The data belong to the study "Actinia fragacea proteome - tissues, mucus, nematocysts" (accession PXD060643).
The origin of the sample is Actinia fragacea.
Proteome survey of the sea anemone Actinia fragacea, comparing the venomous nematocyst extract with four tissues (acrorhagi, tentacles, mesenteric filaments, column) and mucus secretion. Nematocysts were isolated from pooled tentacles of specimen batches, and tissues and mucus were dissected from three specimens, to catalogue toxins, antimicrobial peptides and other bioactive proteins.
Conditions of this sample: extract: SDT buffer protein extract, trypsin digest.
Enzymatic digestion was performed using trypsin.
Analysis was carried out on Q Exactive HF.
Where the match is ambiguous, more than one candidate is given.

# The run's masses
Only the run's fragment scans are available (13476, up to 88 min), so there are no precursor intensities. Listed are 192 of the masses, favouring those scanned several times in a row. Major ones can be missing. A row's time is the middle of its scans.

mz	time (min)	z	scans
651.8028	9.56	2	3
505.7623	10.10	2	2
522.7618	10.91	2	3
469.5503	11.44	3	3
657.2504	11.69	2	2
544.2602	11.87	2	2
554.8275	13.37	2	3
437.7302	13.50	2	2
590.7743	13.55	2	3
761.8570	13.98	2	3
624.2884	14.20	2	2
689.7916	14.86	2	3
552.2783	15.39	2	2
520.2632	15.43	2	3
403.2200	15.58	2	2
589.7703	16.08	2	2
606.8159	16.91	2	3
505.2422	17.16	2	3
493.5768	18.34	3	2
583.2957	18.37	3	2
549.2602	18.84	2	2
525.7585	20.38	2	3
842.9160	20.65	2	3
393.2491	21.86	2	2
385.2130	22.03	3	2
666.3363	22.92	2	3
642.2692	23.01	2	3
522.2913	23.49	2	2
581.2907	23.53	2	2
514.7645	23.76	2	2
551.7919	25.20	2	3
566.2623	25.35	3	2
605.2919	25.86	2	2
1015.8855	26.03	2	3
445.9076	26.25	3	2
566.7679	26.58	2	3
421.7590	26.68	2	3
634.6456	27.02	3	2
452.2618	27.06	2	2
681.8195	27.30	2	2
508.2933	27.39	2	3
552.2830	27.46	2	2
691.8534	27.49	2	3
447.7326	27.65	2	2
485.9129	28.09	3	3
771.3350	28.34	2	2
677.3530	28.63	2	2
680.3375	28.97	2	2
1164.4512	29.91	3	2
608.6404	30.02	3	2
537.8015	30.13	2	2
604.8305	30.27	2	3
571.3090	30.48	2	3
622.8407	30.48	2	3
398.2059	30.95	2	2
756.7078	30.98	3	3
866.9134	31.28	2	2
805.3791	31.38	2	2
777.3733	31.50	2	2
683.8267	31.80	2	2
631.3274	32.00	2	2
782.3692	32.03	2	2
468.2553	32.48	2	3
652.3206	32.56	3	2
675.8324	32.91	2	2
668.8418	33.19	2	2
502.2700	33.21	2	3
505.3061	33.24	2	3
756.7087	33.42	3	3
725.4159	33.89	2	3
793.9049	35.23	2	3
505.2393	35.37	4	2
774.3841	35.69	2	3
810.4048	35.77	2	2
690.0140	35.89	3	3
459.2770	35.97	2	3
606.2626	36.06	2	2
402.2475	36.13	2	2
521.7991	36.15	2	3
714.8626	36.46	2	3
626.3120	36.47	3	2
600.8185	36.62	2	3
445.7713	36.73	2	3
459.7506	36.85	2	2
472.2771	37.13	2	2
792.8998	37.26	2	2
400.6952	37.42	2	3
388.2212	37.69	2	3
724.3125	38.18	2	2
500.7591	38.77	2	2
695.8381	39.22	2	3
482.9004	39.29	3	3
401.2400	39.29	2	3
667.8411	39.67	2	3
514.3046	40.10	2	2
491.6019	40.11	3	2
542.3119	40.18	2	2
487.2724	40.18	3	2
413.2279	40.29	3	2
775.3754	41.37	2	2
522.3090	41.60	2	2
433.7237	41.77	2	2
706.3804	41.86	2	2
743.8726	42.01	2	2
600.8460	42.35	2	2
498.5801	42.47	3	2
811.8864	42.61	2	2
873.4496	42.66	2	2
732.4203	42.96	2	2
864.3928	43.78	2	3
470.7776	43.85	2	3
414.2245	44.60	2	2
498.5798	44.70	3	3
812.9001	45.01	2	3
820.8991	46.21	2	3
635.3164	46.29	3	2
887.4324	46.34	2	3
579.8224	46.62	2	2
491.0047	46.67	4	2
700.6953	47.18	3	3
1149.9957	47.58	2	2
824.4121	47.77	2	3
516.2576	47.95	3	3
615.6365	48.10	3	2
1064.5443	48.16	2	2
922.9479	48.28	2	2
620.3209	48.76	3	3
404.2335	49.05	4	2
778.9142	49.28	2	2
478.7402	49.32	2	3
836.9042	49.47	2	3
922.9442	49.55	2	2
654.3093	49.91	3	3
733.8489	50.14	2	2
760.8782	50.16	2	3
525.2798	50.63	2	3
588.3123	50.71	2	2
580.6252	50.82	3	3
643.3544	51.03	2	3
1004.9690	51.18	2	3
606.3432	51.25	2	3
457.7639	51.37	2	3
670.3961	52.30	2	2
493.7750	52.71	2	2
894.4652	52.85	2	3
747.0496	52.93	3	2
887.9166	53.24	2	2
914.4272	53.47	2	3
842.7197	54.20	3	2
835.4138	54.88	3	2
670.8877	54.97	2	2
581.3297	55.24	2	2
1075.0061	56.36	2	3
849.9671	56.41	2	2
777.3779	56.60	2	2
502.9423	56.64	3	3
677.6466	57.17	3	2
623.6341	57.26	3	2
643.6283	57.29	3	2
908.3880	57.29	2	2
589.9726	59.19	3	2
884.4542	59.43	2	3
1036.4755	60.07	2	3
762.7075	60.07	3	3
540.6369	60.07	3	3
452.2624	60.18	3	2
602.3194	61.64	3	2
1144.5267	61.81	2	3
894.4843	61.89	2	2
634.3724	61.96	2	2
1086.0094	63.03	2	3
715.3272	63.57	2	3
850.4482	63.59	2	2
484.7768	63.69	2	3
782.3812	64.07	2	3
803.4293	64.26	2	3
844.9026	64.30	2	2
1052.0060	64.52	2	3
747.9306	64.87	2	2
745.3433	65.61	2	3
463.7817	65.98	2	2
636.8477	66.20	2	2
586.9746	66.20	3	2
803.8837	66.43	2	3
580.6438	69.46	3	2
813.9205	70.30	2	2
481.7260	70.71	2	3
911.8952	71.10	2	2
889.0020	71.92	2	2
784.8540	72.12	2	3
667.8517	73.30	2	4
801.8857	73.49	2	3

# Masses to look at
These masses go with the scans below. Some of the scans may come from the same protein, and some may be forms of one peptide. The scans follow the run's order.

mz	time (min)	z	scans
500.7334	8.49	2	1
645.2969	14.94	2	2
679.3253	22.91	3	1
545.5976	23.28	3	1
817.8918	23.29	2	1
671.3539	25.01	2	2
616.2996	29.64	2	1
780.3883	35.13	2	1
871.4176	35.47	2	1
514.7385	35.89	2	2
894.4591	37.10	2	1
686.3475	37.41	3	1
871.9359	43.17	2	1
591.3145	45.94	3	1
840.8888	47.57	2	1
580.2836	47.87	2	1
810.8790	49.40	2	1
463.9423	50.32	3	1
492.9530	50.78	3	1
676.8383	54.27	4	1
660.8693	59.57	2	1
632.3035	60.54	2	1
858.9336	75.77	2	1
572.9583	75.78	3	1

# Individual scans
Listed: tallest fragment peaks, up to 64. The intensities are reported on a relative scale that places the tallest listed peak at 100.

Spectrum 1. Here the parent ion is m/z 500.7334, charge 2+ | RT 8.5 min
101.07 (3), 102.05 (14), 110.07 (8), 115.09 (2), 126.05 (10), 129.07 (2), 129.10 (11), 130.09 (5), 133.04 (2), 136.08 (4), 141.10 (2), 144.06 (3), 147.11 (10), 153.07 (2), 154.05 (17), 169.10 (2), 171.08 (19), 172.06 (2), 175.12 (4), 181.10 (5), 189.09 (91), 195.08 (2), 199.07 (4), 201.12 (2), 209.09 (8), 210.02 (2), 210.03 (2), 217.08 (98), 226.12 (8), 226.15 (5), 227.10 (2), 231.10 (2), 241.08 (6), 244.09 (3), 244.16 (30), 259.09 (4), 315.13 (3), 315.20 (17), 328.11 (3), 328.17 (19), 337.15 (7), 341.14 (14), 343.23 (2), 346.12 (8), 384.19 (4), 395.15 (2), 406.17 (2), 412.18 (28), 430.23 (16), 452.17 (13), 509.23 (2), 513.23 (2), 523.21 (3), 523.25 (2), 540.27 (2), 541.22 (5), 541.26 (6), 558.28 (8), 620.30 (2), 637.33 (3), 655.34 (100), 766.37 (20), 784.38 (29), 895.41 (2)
Candidate: SEEPQDAPK
Match confidence: near certain, 99%
Next best: none close
Assigned peaks:
655.34: y6
217.08: b2
189.09: a2
244.16: y2
784.38: y7
412.18: internal-PQDA
766.37: y7-H2O
328.17: y6²⁺
315.20: y3
430.23: y4
102.05: immonium E
341.14: internal-PQD
129.10: y1-H2O
147.11: y1
558.28: y5
226.12: internal-PQ
346.12: b3
209.09: internal-EP-H2O
541.26: y5-NH3
241.08: internal-EE-H2O
226.15: y2-H2O
130.09: y1-NH3
259.09: internal-EE
199.07: b2-H2O
101.07: immonium Q
328.11: b3-H2O
244.09: internal-QD
315.13: internal-QDA
637.33: y6-H2O
231.10: internal-EE-CO
509.23: internal-PQDAP
895.41: y8-H2O
169.10: internal-AP
540.27: y5-H2O
227.10: internal-EP
141.10: internal-AP-CO

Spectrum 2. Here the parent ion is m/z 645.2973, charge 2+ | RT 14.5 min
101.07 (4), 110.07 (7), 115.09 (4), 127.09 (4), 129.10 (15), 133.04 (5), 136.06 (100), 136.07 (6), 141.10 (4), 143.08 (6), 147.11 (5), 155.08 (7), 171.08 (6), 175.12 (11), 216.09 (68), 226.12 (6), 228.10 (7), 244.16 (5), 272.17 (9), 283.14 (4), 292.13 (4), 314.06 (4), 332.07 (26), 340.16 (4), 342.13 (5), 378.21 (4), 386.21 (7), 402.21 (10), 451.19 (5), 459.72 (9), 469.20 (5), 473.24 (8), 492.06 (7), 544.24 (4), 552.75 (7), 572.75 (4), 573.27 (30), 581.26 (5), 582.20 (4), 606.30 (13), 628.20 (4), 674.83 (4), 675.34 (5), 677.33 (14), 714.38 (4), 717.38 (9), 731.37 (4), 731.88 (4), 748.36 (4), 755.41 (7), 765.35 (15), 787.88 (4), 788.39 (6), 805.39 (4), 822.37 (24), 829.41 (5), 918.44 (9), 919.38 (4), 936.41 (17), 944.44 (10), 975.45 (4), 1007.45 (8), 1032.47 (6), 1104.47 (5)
Candidate: GAGPANGPSNYER
Match confidence: near certain, 99%
Next best: none close
Assigned peaks:
822.37: y7
936.41: y8
765.35: y6
175.12: y1
1007.45: y9
552.75: y10²⁺
136.07: immonium Y
581.26: y4
451.19: b6-NH3
544.24: y10-NH3²⁺
572.75: y11-NH3²⁺
919.38: y8-NH3
101.07: a2
283.14: b4

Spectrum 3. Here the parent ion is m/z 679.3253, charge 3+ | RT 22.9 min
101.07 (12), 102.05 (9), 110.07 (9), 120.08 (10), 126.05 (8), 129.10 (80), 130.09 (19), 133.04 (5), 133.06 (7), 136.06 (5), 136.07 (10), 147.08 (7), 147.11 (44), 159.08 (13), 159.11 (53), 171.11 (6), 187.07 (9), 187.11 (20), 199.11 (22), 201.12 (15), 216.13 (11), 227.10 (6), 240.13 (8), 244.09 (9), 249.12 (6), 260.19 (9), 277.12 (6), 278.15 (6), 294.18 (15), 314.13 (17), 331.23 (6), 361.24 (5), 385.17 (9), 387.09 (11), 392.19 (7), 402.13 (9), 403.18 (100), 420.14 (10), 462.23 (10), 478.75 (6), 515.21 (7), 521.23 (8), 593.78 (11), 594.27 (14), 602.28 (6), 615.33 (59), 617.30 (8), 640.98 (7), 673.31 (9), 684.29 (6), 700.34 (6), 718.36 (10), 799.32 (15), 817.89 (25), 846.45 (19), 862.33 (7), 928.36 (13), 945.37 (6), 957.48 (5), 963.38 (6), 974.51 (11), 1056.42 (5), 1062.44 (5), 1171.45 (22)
Candidate: DASKTDDETVQKEEEAIK
Match confidence: near certain, 99%
Next best: none close
Assigned peaks:
129.10: y1-H2O
147.11: y1
817.89: y14²⁺
130.09: y1-NH3
846.45: y7
159.08: a2
101.07: immonium Q
974.51: y8
718.36: y6
385.17: b4-NH3
187.07: b2
673.31: p-H2O³⁺
102.05: immonium E
260.19: y2
617.30: y16³⁺
640.98: y17³⁺
862.33: b8
700.34: y6-H2O
331.23: y3
945.37: b9-H2O
478.75: y8-H2O²⁺
963.38: b9
957.48: y8-NH3

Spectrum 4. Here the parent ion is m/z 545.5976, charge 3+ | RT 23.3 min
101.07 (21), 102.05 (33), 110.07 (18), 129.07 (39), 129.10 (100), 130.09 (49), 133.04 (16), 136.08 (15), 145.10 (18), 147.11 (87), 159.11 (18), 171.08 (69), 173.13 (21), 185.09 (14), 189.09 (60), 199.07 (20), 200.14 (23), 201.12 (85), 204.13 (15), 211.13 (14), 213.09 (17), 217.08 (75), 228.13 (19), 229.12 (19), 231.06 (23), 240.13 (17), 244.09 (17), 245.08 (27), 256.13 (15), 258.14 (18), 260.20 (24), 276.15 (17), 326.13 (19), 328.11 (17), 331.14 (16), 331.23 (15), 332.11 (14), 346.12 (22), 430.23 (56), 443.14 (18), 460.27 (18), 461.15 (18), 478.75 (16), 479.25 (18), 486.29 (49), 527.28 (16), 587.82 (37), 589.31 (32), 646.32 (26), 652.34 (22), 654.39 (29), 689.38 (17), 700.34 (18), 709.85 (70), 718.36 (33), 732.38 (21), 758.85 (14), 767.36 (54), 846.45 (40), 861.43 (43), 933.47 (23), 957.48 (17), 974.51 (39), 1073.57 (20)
Compared with scan 3, this peptide measures about 401.18 Da lighter. Shared peaks include that scan's y1, y2, y3, y6, y7 and y8. Shifted by that mass: scan 3's b8 to 461.15 (b4 here).
Candidate: TDDETVQKEEEAIK
Match confidence: near certain, 99%
Next best: none close
Assigned peaks:
129.10: y1-H2O
147.11: y1
201.12: internal-TV
217.08: b2
709.85: y12²⁺
189.09: a2
767.36: y13²⁺
130.09: y1-NH3
846.45: y7
974.51: y8
587.82: y10²⁺
718.36: y6
102.05: immonium E
589.31: y5
245.08: internal-DE
260.20: y2
200.14: internal-VQ-CO
231.06: internal-DD
346.12: internal-DET
652.34: y11²⁺
173.13: internal-TV-CO
101.07: immonium Q
1073.57: y9
199.07: b2-H2O
228.13: internal-VQ
700.34: y6-H2O
479.25: y8-NH3²⁺
258.14: internal-KE
460.27: y4
461.15: b4
443.14: b4-H2O
328.11: internal-DET-H2O
240.13: internal-KE-H2O
957.48: y8-NH3
478.75: y8-H2O²⁺
331.23: y3
332.11: b3
758.85: y13-NH3²⁺

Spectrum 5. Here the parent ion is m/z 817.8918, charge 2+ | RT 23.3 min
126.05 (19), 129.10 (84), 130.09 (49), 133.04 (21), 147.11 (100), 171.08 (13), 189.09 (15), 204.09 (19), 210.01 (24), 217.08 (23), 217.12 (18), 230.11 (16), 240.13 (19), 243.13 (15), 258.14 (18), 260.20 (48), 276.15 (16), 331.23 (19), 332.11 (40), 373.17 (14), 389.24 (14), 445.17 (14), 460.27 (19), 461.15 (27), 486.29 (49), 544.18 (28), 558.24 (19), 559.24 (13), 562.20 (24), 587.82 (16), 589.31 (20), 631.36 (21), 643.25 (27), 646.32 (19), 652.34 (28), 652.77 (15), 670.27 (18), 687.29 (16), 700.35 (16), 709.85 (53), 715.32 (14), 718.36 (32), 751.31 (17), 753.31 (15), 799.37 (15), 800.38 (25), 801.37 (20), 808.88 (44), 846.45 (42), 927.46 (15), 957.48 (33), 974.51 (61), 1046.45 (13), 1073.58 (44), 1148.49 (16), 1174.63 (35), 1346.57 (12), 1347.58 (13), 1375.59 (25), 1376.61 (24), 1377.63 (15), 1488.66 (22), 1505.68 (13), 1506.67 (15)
Same neutral mass as scan 4, at another charge and at about the same time. Shared peaks include scan 4's y5, y6, y7, y8, y9, y10²⁺, y11²⁺ and y12²⁺.
Candidate: TDDETVQKEEEAIK
Match confidence: near certain, 99%
Next best: none close
Assigned peaks:
147.11: y1
129.10: y1-H2O
974.51: y8
709.85: y12²⁺
130.09: y1-NH3
260.20: y2
808.88: p-H2O²⁺
1073.58: y9
846.45: y7
332.11: b3
1174.63: y10
957.48: y8-NH3
718.36: y6
544.18: b5-H2O
652.34: y11²⁺
643.25: b6-H2O
461.15: b4
1375.59: b12
562.20: b5
217.08: b2
1488.66: b13
589.31: y5
240.13: internal-KE-H2O
331.23: y3
460.27: y4
258.14: internal-KE
587.82: y10²⁺
700.35: y6-H2O
189.09: a2
652.77: b11²⁺
1046.45: b9
1347.58: a12

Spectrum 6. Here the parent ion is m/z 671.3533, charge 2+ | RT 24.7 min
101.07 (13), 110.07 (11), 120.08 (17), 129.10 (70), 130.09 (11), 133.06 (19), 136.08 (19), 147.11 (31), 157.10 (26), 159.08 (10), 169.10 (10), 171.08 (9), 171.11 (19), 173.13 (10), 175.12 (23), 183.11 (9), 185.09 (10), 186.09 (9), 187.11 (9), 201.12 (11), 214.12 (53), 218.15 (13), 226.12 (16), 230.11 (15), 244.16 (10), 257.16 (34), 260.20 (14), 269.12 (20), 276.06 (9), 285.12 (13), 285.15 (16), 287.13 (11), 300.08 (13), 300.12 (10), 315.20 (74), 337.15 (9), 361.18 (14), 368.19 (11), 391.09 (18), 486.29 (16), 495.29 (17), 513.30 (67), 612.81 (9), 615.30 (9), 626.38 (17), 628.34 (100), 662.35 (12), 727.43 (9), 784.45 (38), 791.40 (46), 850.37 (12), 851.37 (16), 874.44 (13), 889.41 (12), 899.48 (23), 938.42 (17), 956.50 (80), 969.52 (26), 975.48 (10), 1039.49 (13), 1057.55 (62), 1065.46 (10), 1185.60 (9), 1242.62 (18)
Candidate: VGGATGDGTLPTPAK
Match confidence: near certain, 99%
Next best: none close
Assigned peaks:
956.50: y10
315.20: y3
129.10: a2
513.30: y5
1057.55: y11
214.12: b3
784.45: y8
257.16: a4
147.11: y1
157.10: b2
899.48: y9
1242.62: y14
495.29: y5-H2O
626.38: y6
285.15: b4
230.11: internal-GAT
218.15: y2
662.35: p-H2O²⁺
201.12: y2-NH3
130.09: y1-NH3
368.19: b5-H2O
287.13: internal-GGAT
159.08: internal-TG
169.10: internal-PA
727.43: y7
1185.60: y13
612.81: y14-H2O²⁺
186.09: internal-GGA

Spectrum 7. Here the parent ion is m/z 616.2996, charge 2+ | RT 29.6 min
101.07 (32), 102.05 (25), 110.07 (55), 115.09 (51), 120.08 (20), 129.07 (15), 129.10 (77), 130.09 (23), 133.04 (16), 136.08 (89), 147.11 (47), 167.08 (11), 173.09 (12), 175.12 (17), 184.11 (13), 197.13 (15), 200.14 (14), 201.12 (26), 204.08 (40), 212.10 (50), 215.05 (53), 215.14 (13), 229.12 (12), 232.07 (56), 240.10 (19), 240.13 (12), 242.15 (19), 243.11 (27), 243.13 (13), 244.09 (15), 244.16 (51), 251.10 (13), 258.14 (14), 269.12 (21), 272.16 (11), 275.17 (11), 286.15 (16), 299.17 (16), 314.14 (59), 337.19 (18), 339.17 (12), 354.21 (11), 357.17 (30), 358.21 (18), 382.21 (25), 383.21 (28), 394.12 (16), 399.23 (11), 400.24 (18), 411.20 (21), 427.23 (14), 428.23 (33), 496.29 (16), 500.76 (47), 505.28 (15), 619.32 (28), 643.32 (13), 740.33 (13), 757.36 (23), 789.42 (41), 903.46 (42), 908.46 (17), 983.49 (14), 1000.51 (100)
Candidate: AC[+57.0215]PNGLNFNPK
Match confidence: near certain, 99%
Next best: none close
Assigned peaks:
1000.51: y9
129.10: y1-H2O
232.07: b2
244.16: y2
500.76: y9²⁺
147.11: y1
903.46: y8
789.42: y7
204.08: a2
619.32: y5
382.21: internal-PNGL
130.09: y1-NH3
269.12: internal-PNG
120.08: immonium F
358.21: y3
133.04: immonium C(cam)
505.28: y4
983.49: y9-NH3
643.32: internal-PNGLNF

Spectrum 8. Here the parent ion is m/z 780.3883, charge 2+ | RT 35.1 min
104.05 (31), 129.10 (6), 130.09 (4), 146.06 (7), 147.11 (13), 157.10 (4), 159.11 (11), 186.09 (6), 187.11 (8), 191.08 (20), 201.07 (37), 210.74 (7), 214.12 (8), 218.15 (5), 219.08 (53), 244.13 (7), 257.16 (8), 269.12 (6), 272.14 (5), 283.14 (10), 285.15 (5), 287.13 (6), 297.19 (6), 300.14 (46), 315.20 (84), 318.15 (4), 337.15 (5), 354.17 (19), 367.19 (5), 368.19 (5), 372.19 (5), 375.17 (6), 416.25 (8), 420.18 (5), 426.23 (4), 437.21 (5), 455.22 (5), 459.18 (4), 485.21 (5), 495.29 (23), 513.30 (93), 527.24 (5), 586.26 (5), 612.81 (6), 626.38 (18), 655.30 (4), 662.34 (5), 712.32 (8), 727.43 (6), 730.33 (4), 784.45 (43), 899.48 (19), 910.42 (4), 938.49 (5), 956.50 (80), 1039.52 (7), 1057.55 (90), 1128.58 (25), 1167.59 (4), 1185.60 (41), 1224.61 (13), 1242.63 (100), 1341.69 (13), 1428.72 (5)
Relative to scan 6, this peptide measures about 218.07 Da heavier. The peaks in common include that scan's y6, y7, y8, y9, y10, y11, y13 and y14. Shifted by that mass: that scan's b2 to 375.17 (b4 here).
Candidate: MSVGGATGDGTLPTPAK
Match confidence: near certain, 99%
Next best: none close
Assigned peaks:
1242.63: y14
513.30: y5
1057.55: y11
315.20: y3
956.50: y10
219.08: b2
300.14: b3-H2O
784.45: y8
1185.60: y13
201.07: b2-H2O
104.05: immonium M
1128.58: y12
495.29: y5-H2O
191.08: a2
899.48: y9
626.38: y6
147.11: y1
1224.61: y14-H2O
1341.69: y15
159.11: internal-SV-CO
416.25: y4
187.11: internal-SV
214.12: internal-VGG
244.13: internal-SVG
612.81: y14-H2O²⁺
375.17: b4
727.43: y7
297.19: y3-H2O
186.09: internal-GGA
129.10: y1-H2O
287.13: internal-GGAT
285.15: internal-VGGA
938.49: y10-H2O
662.34: y15-H2O²⁺
1428.72: y16
485.21: b6-H2O
367.19: internal-PTPA
586.26: b7-H2O
218.15: y2
130.09: y1-NH3
1167.59: y13-H2O
157.10: internal-VG
318.15: b3

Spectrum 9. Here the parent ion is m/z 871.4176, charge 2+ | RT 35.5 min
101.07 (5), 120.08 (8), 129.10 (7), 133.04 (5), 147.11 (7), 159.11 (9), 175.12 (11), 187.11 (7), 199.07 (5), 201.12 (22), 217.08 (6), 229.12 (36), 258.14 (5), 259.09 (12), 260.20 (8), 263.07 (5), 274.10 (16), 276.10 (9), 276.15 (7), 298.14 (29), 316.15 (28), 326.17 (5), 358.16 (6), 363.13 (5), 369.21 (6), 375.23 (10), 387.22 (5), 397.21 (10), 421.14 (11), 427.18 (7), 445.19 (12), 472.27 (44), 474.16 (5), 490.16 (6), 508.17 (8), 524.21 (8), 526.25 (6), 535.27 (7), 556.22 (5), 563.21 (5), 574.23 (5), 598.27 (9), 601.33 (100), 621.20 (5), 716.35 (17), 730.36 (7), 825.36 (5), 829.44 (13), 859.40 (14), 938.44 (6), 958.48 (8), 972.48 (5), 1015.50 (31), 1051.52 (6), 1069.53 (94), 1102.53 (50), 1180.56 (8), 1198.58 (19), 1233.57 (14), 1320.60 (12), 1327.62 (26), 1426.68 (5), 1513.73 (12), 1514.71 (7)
Candidate: VESVEEPIEEEPVEK
Match confidence: very likely, 90%
Next best: none close
Assigned peaks:
1069.53: y9
472.27: y4
229.12: b2
298.14: b3-H2O
316.15: b3
1327.62: y11
201.12: a2
1198.58: y10
859.40: y7
259.09: internal-EE
445.19: internal-ESVE
1513.73: y13
397.21: b4-H2O
598.27: internal-PIEEE
159.11: internal-SV-CO
1180.56: y10-H2O
147.11: y1
129.10: y1-H2O
730.36: y6
276.15: y2
535.27: y9²⁺
187.11: internal-SV
526.25: b5-H2O
1051.52: y9-H2O
358.16: internal-VEE
217.08: internal-ES
199.07: internal-ES-H2O
972.48: y8
258.14: y2-H2O
1426.68: y12
326.17: internal-EPV

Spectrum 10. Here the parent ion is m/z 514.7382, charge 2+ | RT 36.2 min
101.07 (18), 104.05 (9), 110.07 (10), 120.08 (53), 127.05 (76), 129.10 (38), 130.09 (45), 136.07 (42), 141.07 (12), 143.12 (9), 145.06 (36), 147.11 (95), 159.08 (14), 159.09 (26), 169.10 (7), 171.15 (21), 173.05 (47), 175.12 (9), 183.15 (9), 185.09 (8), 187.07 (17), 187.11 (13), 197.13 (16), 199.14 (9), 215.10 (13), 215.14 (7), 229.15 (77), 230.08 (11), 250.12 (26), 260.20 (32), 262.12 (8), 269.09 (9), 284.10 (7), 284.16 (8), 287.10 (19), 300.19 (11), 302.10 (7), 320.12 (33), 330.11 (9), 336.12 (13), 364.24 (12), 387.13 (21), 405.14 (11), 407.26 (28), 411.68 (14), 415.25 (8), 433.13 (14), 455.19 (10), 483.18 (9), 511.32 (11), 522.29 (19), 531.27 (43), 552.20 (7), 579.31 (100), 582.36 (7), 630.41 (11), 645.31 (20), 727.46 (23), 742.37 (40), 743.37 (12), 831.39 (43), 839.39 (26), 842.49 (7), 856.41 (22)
Candidate: GDNYGDFIK
Match confidence: near certain, 99%
Next best: none close
Assigned peaks:
579.31: y5
147.11: y1
120.08: immonium F
173.05: b2
130.09: y1-NH3
136.07: immonium Y
742.37: y6
129.10: y1-H2O
145.06: a2
320.12: internal-GDF
260.20: y2
407.26: y3
839.39: y7-NH3
856.41: y7
522.29: y4
287.10: b3
433.13: b4-NH3
336.12: internal-YGD
230.08: internal-DN
483.18: internal-YGDF
269.09: b3-H2O

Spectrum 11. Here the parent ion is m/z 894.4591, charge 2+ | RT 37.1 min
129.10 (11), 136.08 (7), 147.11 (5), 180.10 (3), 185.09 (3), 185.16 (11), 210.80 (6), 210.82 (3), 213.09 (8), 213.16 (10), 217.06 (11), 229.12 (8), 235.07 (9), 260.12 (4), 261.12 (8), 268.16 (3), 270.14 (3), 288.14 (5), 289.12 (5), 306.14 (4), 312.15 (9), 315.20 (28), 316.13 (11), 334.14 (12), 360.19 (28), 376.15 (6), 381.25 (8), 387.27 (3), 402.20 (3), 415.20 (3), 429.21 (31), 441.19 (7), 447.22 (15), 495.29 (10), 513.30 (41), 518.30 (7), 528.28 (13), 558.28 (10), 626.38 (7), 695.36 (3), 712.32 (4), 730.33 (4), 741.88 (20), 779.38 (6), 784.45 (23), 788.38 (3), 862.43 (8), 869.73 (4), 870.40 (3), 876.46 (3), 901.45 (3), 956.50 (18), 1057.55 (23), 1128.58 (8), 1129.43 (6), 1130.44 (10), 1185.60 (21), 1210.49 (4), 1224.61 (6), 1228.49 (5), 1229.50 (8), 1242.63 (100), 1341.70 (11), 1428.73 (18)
Relative to scan 8, this peptide measures about 228.14 Da heavier. Recurring here: scan 8's y8, y10, y11, y12, y13, y14, y15 and y16. Shifted by that mass: that scan's b2 to 447.22 (b4 here).
Candidate: VIM[+15.9949]SVGGATGDGTLPTPAK
Match confidence: very likely, 90%
Next best: none close
Assigned peaks:
1242.63: y14
513.30: y5
429.21: b4-H2O
315.20: y3
360.19: b3
1057.55: y11
784.45: y8
1185.60: y13
1428.73: y16
956.50: y10
447.22: b4
528.28: b5-H2O
334.14: internal-M[+15.9949]SV
316.13: internal-M[+15.9949]SV-H2O
1341.70: y15
185.16: a2
129.10: y1-H2O
217.06: internal-M[+15.9949]S-H2O
495.29: y5-H2O
213.16: b2
235.07: internal-M[+15.9949]S
1128.58: y12
261.12: internal-IM[+15.9949]
626.38: y6
779.38: y17-H2O²⁺
1224.61: y14-H2O
147.11: y1
270.14: internal-TPA
788.38: y17²⁺

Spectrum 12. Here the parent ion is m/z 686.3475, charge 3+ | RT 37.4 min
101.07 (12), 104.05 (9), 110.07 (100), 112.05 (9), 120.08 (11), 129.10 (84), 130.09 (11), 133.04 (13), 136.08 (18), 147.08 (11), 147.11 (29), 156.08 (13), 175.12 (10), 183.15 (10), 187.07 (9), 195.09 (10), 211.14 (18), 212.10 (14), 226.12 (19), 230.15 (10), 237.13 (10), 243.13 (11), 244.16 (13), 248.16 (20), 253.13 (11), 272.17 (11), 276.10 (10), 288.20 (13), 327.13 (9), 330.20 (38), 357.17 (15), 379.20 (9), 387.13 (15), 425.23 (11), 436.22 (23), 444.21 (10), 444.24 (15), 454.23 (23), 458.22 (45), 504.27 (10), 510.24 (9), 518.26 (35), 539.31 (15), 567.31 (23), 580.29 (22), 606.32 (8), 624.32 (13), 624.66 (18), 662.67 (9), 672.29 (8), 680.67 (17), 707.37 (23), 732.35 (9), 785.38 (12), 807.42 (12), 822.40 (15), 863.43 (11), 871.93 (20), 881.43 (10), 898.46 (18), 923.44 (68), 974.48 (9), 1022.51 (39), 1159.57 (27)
Candidate: ADKENNILHVTDTGIGMTK
Match confidence: near certain, 99%
Next best: none close
Assigned peaks:
110.07: immonium H
129.10: y1-H2O
923.44: y9
1022.51: y10
518.26: b9²⁺
147.11: y1
1159.57: y11
707.37: y7
436.22: y4
580.29: y11²⁺
248.16: y2
871.93: y16²⁺
624.66: y17³⁺ M+1
898.46: b8
680.67: p-NH3³⁺
822.40: y8
624.32: y17³⁺
785.38: b7
807.42: y15²⁺
130.09: y1-NH3
444.21: b4
881.43: b8-NH3
237.13: internal-HV
230.15: y2-H2O
662.67: y18³⁺
187.07: b2
104.05: immonium M
379.20: y3
672.29: b6
606.32: y6

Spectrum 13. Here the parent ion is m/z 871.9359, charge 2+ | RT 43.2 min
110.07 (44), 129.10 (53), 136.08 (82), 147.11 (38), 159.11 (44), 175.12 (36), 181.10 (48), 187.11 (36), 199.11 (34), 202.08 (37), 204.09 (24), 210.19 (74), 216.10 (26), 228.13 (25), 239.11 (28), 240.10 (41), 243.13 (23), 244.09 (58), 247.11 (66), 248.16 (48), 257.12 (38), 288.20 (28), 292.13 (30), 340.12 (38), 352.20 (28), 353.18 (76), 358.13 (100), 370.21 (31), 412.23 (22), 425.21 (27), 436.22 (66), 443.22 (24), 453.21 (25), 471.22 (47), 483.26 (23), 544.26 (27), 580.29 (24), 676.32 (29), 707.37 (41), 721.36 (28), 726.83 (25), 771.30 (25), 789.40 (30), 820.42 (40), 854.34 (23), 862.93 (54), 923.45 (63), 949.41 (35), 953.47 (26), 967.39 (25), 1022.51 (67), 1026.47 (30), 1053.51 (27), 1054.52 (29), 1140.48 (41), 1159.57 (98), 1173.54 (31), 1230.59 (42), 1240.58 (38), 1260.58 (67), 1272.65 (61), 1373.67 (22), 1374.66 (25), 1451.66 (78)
Compared with scan 12, this peptide measures about 314.16 Da lighter. Shared peaks include scan 12's y1, y2, y4, y7, y9, y10, y11 and y11²⁺. Moved by the same mass: scan 12's b6 to 358.13 (b3 here), b7 to 471.22 (b4 here).
Candidate: ENNILHVTDTGIGMTK
Match confidence: very likely, 90%
Next best: none close
Assigned peaks:
358.13: b3
1159.57: y11
1022.51: y10
436.22: y4
923.45: y9
1272.65: y12
244.09: b2
862.93: p-H2O²⁺
129.10: y1-H2O
248.16: y2
471.22: b4
110.07: immonium H
707.37: y7
820.42: b7
340.12: b3-H2O
147.11: y1
721.36: b6
216.10: a2
228.13: internal-GIG
453.21: b4-H2O
443.22: a4
580.29: y11²⁺

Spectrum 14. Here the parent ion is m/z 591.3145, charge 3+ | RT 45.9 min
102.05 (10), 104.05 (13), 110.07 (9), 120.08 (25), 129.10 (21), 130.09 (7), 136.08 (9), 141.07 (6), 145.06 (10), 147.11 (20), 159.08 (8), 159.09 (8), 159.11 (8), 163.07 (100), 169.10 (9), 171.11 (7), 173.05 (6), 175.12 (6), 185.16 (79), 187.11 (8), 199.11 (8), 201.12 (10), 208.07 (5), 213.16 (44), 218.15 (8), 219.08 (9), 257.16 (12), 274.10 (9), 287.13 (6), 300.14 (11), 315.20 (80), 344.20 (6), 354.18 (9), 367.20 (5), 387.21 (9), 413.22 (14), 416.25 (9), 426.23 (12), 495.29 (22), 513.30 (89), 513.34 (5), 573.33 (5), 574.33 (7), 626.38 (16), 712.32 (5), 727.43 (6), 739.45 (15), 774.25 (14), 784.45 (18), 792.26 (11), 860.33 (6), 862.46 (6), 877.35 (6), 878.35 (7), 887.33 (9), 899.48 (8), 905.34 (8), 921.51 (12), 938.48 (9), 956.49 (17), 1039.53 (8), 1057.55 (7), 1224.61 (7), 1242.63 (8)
Against scan 11, this peptide measures about 15.98 Da lighter. Recurring here: scan 11's y1, y3, y5, y6, y8, y10, y11 and y14.
Candidate: VIMSVGGATGDGTLPTPAK
Match confidence: near certain, 99%
Next best: none close
Assigned peaks:
513.30: y5
315.20: y3
185.16: a2
213.16: b2
495.29: y5-H2O
129.10: y1-H2O
147.11: y1
784.45: y8
956.49: y10
626.38: y6
413.22: b4-H2O
104.05: immonium M
257.16: y5²⁺
201.12: y2-NH3
145.06: internal-GD-CO
169.10: internal-PA
416.25: y4
938.48: y10-H2O
274.10: internal-TGD
219.08: internal-MS
899.48: y9
218.15: y2
199.11: internal-PT
1039.53: y11-H2O
187.11: internal-SV
1242.63: y14
159.11: internal-SV-CO
159.08: internal-TG
1224.61: y14-H2O
171.11: internal-PT-CO
130.09: y1-NH3
1057.55: y11
344.20: b3
173.05: internal-GD
287.13: internal-GGAT
727.43: y7
141.07: internal-TG-H2O
367.20: internal-PTPA

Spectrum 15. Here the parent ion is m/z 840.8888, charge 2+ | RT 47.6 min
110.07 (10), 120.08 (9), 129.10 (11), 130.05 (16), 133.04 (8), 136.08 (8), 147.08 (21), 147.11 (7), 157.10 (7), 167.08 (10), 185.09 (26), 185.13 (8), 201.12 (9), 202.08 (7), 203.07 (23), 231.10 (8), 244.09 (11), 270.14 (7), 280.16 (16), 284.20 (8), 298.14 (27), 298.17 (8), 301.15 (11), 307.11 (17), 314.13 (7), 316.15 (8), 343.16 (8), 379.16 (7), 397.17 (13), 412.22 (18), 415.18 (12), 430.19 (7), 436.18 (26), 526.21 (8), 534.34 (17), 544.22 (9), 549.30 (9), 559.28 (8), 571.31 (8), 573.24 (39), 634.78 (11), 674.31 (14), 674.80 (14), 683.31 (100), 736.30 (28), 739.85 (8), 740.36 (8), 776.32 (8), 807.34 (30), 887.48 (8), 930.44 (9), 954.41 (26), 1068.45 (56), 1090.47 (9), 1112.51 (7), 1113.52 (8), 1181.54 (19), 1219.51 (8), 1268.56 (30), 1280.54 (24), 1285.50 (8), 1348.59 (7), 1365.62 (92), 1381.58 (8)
Candidate: DSLPSLNFAYHC[+57.0215]EK
Match confidence: near certain, 99%
Next best: none close
Assigned peaks:
683.31: y11²⁺
1365.62: y11
1068.45: y8
573.24: y4
1268.56: y10
807.34: y6
736.30: y5
298.14: b3-H2O
185.09: internal-PS
436.18: y3
954.41: y7
203.07: b2
1181.54: y9
412.22: internal-PSLN
280.16: internal-SLP-H2O
674.31: y11-H2O²⁺
674.80: y11-NH3²⁺
129.10: y1-H2O
634.78: y10²⁺
110.07: immonium H
167.08: internal-PS-H2O
201.12: internal-SL
120.08: immonium F
316.15: b3
298.17: internal-SLP
740.36: y12²⁺ M+1
739.85: y12²⁺
559.28: internal-PSLNF
526.21: y8-NH3²⁺
136.08: immonium Y
133.04: immonium C(cam)
157.10: internal-PS-CO
1348.59: y11-NH3
147.11: y1

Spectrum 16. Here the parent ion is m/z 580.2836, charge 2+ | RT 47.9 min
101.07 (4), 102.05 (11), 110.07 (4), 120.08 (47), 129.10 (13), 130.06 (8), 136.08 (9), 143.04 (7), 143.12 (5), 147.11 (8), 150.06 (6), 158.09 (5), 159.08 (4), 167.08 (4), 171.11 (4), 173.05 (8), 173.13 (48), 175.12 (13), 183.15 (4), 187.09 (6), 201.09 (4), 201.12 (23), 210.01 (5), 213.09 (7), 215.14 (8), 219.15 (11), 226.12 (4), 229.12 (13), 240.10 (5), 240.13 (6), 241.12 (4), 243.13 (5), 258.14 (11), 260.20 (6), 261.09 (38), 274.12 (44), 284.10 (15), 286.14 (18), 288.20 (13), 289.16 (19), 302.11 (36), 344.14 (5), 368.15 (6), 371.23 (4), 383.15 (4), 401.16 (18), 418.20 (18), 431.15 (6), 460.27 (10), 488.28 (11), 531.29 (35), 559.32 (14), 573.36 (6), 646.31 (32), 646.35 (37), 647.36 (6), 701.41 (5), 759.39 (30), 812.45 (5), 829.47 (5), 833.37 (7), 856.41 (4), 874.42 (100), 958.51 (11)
Candidate: DGIDLDIEGGR
Match confidence: near certain, 99%
Next best: none close
Assigned peaks:
874.42: y8
531.29: y5
646.31: y6
289.16: y3
418.20: y4
401.16: b4
286.14: b3
175.12: y1
258.14: a3
102.05: immonium E
173.05: b2
158.09: y1-NH3
344.14: internal-DLD
856.41: y8-H2O
383.15: b4-H2O

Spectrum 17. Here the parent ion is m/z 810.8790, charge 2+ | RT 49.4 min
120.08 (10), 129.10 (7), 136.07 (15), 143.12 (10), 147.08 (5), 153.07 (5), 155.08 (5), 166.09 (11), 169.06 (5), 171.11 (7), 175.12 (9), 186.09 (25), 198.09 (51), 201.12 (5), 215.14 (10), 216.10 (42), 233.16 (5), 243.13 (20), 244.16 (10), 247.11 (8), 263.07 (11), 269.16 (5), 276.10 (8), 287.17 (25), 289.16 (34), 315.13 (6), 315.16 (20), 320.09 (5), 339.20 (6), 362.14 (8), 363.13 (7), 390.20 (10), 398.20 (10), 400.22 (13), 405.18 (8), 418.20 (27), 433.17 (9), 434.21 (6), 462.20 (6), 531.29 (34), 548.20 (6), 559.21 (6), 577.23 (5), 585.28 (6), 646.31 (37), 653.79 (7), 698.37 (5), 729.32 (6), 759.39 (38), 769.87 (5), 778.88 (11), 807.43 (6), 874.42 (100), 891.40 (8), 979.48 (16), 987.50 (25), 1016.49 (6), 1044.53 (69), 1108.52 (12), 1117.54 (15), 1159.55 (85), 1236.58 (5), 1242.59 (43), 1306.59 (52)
Against scan 16, this peptide measures about 461.19 Da heavier. The peaks in common include that scan's y1, y3, y4, y5, y6 and y8.
Candidate: GSAVM[+15.9949]DGIDLDIEGGR
Match confidence: near certain, 99%
Next best: none close
Assigned peaks:
874.42: y8
1159.55: y11
1044.53: y10
1306.59: y12
198.09: b3-H2O
1242.59: y12-CH4SO
216.10: b3
759.39: y7
646.31: y6
289.16: y3
531.29: y5
418.20: y4
287.17: a4
987.50: y9
315.16: b4
243.13: internal-IE
263.07: internal-M[+15.9949]D
778.88: p-CH4SO²⁺
215.14: internal-IE-CO
143.12: internal-AV-CO
398.20: b5-CH4SO
175.12: y1
433.17: internal-AVM[+15.9949]D
247.11: internal-VM[+15.9949]
405.18: internal-SAVM[+15.9949]
362.14: internal-VM[+15.9949]D
171.11: internal-AV
653.79: y12²⁺
729.32: b8-H2O
434.21: a5
462.20: b5
559.21: b6-H2O
577.23: b6
320.09: internal-M[+15.9949]DG

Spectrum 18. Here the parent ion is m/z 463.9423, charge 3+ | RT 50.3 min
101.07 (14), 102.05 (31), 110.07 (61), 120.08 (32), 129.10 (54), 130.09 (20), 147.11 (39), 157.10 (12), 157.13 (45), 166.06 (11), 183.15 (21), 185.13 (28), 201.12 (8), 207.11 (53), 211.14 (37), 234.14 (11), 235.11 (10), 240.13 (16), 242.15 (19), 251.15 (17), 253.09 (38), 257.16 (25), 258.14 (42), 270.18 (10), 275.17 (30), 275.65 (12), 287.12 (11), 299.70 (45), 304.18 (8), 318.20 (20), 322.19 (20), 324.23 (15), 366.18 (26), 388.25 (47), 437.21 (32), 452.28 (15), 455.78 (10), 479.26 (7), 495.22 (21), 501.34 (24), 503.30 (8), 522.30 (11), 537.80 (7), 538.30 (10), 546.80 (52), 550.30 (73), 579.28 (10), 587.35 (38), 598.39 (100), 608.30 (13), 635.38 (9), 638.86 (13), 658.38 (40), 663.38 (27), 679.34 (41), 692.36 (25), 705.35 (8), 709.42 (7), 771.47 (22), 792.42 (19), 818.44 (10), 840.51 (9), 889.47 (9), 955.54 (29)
Candidate: IAIHDLEPLLQK
Match confidence: near certain, 99%
Next best: none close
Assigned peaks:
598.39: y5
550.30: b5
110.07: immonium H
129.10: y1-H2O
546.80: y9²⁺
388.25: y3
299.70: y5²⁺
157.13: a2
258.14: y2-NH3
147.11: y1
253.09: internal-HD
211.14: internal-PL
437.21: internal-AIHD
102.05: immonium E
275.17: y2
955.54: y8
185.13: b2
663.38: b6
366.18: internal-IHD
257.16: y2-H2O
501.34: y4
495.22: internal-HDLE
183.15: internal-PL-CO
130.09: y1-NH3
322.19: internal-AIH
792.42: b7
242.15: internal-LQ
251.15: internal-IH
324.23: internal-PLL
452.28: internal-PLLQ
101.07: immonium Q
638.86: y11²⁺
275.65: b5²⁺
522.30: a5
538.30: y9-H2O²⁺ M+1
889.47: b8
635.38: a6
840.51: y7
709.42: y6-H2O
479.26: internal-IHDL
537.80: y9-H2O²⁺

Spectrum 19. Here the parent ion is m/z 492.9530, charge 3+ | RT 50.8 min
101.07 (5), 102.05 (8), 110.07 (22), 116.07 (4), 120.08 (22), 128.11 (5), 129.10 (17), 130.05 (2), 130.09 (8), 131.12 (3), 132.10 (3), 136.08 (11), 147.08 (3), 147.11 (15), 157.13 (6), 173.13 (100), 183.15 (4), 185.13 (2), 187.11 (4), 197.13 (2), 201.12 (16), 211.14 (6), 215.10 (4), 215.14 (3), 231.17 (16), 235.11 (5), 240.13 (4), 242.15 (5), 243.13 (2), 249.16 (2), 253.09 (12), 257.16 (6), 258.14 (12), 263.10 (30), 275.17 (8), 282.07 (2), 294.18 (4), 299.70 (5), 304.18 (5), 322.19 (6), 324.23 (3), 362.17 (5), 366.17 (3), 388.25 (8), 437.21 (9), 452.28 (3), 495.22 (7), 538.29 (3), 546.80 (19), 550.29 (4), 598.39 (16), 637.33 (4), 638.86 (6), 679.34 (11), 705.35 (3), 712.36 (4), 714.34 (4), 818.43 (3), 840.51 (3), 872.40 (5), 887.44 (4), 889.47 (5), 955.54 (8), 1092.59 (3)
Against scan 18, the neutral mass is about 87.03 Da heavier. Shared peaks include scan 18's y2, y3, y5, y5²⁺, y7, y8, y9²⁺ and y11²⁺. Shifted by that mass: scan 18's b5 to 637.33 (b6 here).
Candidate: SIAIHDLEPLLQK
Match confidence: near certain, 99%
Next best: none close
Assigned peaks:
173.13: a2
110.07: immonium H
546.80: y9²⁺
129.10: y1-H2O
598.39: y5
201.12: b2
147.11: y1
253.09: internal-HD
258.14: y2-NH3
437.21: internal-AIHD
955.54: y8
130.09: y1-NH3
388.25: y3
275.17: y2
102.05: immonium E
495.22: internal-HDLE
257.16: y2-H2O
322.19: internal-AIH
211.14: internal-PL
157.13: internal-IA-CO
638.86: y11²⁺
299.70: y5²⁺
101.07: immonium Q
242.15: internal-LQ
637.33: b6
183.15: internal-PL-CO
840.51: y7
215.14: internal-LE-CO
366.17: internal-IHD
1092.59: y9
324.23: internal-PLL
538.29: y9-NH3²⁺
452.28: internal-PLLQ
243.13: internal-LE
185.13: internal-IA

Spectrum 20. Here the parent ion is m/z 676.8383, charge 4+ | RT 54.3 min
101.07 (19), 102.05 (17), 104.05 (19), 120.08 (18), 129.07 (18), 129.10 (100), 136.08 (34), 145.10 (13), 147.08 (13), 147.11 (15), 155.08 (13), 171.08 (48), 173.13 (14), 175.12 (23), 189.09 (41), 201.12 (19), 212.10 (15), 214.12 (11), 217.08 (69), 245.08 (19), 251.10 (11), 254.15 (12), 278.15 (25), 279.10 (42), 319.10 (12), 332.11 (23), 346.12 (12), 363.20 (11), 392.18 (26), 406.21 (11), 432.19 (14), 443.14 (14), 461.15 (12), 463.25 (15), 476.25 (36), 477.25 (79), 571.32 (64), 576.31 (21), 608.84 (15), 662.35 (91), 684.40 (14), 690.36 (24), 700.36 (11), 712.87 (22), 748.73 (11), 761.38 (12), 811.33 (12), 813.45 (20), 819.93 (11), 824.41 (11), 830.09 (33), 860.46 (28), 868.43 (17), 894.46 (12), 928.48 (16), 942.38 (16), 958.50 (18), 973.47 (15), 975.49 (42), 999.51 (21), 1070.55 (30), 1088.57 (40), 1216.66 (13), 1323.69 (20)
Relative to scan 4, this peptide measures about 1069.55 Da heavier. The peaks in common include scan 4's b2, b3, b4 and y1.
Candidate: TDDETVQKEEEAIKLDGLNVAQMK
Match confidence: near certain, 99%
Next best: none close
Assigned peaks:
129.10: y1-H2O
477.25: y4
217.08: b2
975.49: y9
189.09: a2
1088.57: y10
830.09: y22³⁺
1070.55: y10-H2O
860.46: y8
278.15: y2
690.36: y6
332.11: b3
576.31: y5
104.05: immonium M
101.07: immonium Q
958.50: y17²⁺
102.05: immonium E
868.43: y23³⁺
608.84: y11²⁺
147.11: y1
443.14: b4-H2O
1216.66: y11
461.15: b4
346.12: internal-DET
894.46: y16²⁺
406.21: y3
748.73: y20³⁺

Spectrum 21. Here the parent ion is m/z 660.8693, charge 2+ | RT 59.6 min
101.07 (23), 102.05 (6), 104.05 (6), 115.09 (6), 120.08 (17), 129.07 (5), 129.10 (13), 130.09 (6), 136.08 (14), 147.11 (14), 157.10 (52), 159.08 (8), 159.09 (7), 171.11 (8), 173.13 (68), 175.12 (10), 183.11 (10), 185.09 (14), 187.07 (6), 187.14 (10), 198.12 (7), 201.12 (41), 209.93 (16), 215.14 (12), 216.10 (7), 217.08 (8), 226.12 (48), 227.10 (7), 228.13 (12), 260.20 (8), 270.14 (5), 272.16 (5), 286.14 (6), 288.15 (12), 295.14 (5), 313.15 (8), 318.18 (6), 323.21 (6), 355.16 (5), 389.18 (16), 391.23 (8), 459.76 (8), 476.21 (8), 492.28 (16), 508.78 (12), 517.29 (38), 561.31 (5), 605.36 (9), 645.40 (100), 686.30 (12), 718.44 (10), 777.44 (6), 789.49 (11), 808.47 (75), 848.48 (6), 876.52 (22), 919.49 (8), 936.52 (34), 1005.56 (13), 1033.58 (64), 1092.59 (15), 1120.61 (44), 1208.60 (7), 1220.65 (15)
Candidate: SISPQYPFLLR
Match confidence: near certain, 99%
Next best: none close
Assigned peaks:
645.40: y5
808.47: y6
173.13: a2
1033.58: y8
157.10: internal-SP-CO
226.12: internal-PQ
1120.61: y9
201.12: b2
517.29: y8²⁺
936.52: y7
101.07: immonium Q
120.08: immonium F
389.18: internal-PQY
136.08: immonium Y
185.09: internal-SP
288.15: b3
508.78: y8-NH3²⁺
175.12: y1
183.11: b2-H2O
313.15: internal-SPQ
476.21: internal-SPQY
919.49: y7-NH3
198.12: internal-PQ-CO
323.21: y5²⁺
295.14: internal-SPQ-H2O
270.14: b3-H2O

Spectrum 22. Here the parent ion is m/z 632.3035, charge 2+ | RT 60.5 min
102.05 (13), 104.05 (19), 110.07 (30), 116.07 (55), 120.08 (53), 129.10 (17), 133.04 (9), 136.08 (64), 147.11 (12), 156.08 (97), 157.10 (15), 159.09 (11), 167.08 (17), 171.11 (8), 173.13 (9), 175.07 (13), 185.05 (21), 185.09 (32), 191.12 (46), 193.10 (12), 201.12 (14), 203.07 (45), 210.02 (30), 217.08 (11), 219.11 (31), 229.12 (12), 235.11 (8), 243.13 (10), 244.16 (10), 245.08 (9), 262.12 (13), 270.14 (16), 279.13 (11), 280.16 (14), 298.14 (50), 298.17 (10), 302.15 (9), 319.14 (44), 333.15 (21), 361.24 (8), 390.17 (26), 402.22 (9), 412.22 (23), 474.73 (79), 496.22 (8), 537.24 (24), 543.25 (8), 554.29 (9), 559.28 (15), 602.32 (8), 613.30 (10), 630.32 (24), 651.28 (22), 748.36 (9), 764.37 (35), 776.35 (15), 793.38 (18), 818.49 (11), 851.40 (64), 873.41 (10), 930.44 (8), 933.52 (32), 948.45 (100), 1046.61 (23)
Against scan 15, this peptide measures about 417.17 Da lighter. Shared peaks include that scan's b2. Moved by the same mass: scan 15's y4 to 156.08 (y1 here), y5 to 319.14 (y2 here), y6 to 390.17 (y3 here), y7 to 537.24 (y4 here), y8 to 651.28 (y5 here).
Candidate: DSLPSLNFAYH
Match confidence: near certain, 99%
Next best: none close
Assigned peaks:
948.45: y8
156.08: y1
474.73: y8²⁺
136.08: immonium Y
851.40: y7
120.08: immonium F
298.14: b3-H2O
191.12: internal-FA-CO
203.07: b2
319.14: y2
764.37: y6
185.09: internal-PS
219.11: internal-FA
110.07: immonium H
390.17: y3
537.24: y4
630.32: internal-PSLNFA
412.22: internal-PSLN
651.28: y5
185.05: b2-H2O
333.15: internal-NFA
167.08: internal-PS-H2O
157.10: internal-PS-CO
559.28: internal-PSLNF
201.12: internal-SL
280.16: internal-SLP-H2O
262.12: internal-NF
175.07: a2
298.17: internal-SLP
173.13: internal-SL-CO
930.44: y8-H2O
235.11: internal-AY
496.22: internal-NFAY

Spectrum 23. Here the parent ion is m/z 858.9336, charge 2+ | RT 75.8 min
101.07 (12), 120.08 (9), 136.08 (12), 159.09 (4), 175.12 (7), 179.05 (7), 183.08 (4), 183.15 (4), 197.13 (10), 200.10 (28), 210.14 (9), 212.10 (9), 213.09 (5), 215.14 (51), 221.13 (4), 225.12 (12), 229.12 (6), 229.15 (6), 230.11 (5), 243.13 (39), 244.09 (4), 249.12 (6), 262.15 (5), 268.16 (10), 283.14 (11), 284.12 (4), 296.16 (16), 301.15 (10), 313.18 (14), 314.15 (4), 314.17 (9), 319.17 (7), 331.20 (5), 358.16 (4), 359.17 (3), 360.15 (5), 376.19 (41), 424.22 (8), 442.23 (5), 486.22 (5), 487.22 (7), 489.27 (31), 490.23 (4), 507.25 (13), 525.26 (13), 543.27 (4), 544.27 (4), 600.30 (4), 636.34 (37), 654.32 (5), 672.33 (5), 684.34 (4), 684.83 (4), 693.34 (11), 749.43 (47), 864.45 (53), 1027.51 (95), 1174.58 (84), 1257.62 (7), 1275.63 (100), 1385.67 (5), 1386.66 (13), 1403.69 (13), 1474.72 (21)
Candidate: ELAQTFYDLFLGGSR
Match confidence: near certain, 99%
Next best: none close
Assigned peaks:
1275.63: y11
1027.51: y9
1174.58: y10
864.45: y8
215.14: a2
749.43: y7
376.19: y4
243.13: b2
636.34: y6
489.27: y5
200.10: internal-AQ
1474.72: y13
296.16: b3-H2O
313.18: internal-LAQ
525.26: b5-H2O
1403.69: y12
1386.66: y12-NH3
101.07: immonium Q
225.12: b2-H2O
136.08: immonium Y
283.14: internal-AQT-H2O
693.34: y12-H2O²⁺
301.15: internal-AQT
212.10: internal-QT-H2O
314.17: b3
120.08: immonium F
424.22: b4-H2O
175.12: y1
1257.62: y11-H2O
319.17: y3
229.12: internal-DL
249.12: internal-TF
442.23: b4
1385.67: y12-H2O
672.33: b6-H2O
230.11: internal-QT
262.15: y2
221.13: internal-TF-CO
543.27: b5
359.17: y4-NH3

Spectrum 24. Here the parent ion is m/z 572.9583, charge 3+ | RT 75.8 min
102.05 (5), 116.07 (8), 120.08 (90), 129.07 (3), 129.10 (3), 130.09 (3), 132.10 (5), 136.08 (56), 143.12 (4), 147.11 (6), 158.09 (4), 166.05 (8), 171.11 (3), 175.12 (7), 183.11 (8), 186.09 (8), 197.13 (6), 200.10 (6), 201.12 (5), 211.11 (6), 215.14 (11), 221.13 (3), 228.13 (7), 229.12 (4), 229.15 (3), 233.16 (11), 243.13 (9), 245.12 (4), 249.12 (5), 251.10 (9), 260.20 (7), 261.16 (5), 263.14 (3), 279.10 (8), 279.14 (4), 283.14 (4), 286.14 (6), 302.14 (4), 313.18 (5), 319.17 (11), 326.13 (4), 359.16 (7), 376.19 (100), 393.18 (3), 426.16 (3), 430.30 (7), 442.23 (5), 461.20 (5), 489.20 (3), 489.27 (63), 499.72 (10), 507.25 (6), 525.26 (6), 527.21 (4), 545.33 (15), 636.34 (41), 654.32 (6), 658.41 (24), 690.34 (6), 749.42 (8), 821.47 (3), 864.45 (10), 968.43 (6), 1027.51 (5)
Same neutral mass as scan 23, at another charge and at about the same time. The peaks in common include scan 23's y1, y3, y4, y5, y6, y7, y8 and y9.
Candidate: ELAQTFYDLFLGGSR
Match confidence: near certain, 99%
Next best: none close
Assigned peaks:
376.19: y4
120.08: immonium F
489.27: y5
136.08: immonium Y
636.34: y6
215.14: a2
233.16: internal-LF-CO
319.17: y3
864.45: y8
243.13: b2
251.10: internal-YD-CO
749.42: y7
279.10: internal-YD
175.12: y1
359.16: y4-NH3
228.13: internal-LGG
968.43: b8
200.10: internal-AQ
690.34: b6
525.26: b5-H2O
1027.51: y9
442.23: b4
102.05: a1
201.12: internal-DL-CO
249.12: internal-TF
261.16: internal-LF
313.18: internal-LAQ
229.12: internal-DL
158.09: y1-NH3
143.12: internal-LG-CO
302.14: y3-NH3
245.12: y2-NH3
527.21: internal-TFYD
221.13: internal-TF-CO
171.11: internal-LG
426.16: internal-FYD

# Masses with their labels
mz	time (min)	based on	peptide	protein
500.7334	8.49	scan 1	SEEPQDAPK	Endoplasmin-like (A0A6P8IX34)
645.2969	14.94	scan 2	GAGPANGPSNYER	chitinase (A0A6P8J0J2)
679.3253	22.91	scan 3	DASKTDDETVQKEEEAIK	Endoplasmin-like (A0A6P8IX34)
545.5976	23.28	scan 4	TDDETVQKEEEAIK	Endoplasmin-like (A0A6P8IX34)
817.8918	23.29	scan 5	TDDETVQKEEEAIK	Endoplasmin-like (A0A6P8IX34)
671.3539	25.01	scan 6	VGGATGDGTLPTPAK	chitinase (A0A6P8J0J2)
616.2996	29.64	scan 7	AC[+57.0215]PNGLNFNPK	chitinase (A0A6P8J0J2)
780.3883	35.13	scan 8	MSVGGATGDGTLPTPAK	chitinase (A0A6P8J0J2)
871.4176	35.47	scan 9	VESVEEPIEEEPVEK	Endoplasmin-like (A0A6P8IX34)
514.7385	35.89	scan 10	GDNYGDFIK	chitinase (A0A6P8J0J2)
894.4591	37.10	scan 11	VIM[+15.9949]SVGGATGDGTLPTPAK	chitinase (A0A6P8J0J2)
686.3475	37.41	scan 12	ADKENNILHVTDTGIGMTK	Endoplasmin-like (A0A6P8IX34)
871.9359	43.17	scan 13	ENNILHVTDTGIGMTK	Endoplasmin-like (A0A6P8IX34)
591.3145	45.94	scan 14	VIMSVGGATGDGTLPTPAK	chitinase (A0A6P8J0J2)
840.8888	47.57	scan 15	DSLPSLNFAYHC[+57.0215]EK	chitinase (A0A6P8J0J2)
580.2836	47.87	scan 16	DGIDLDIEGGR	chitinase (A0A6P8J0J2)
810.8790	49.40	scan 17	GSAVM[+15.9949]DGIDLDIEGGR	chitinase (A0A6P8J0J2)
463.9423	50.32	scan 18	IAIHDLEPLLQK	Carboxypeptidase B-like (A0A6P8IYZ4)
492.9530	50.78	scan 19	SIAIHDLEPLLQK	Carboxypeptidase B-like (A0A6P8IYZ4)
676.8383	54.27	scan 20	TDDETVQKEEEAIKLDGLNVAQMK	Endoplasmin-like (A0A6P8IX34)
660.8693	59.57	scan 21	SISPQYPFLLR	chitinase (A0A6P8J0J2)
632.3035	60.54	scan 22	DSLPSLNFAYH	chitinase (A0A6P8J0J2)
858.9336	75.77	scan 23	ELAQTFYDLFLGGSR	chitinase (A0A6P8J0J2)
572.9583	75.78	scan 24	ELAQTFYDLFLGGSR	chitinase (A0A6P8J0J2)

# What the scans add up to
- Scans 1, 3, 4, 5, 9, 12, 13 and 20: 7 peptides of Endoplasmin-like (LOC116304863, A0A6P8IX34, Actinia tenebrosa). These scans cover residues 29-37, 47-74, 145-163 and 294-308 of its 859 residues.
- Scans 2, 6, 7, 8, 10, 11, 14, 15, 16, 17, 21, 22, 23 and 24: 12 peptides of chitinase (LOC116307000, A0A6P8J0J2, Actinia tenebrosa). These scans cover residues 37-49, 78-102, 120-138, 141-155, 166-190 and 408-418 of its 430 residues.
- Scans 18 and 19: 2 peptides of Carboxypeptidase B-like (LOC116306475, A0A6P8IYZ4, Actinia tenebrosa). These scans cover residues 90-102 of its 410 residues.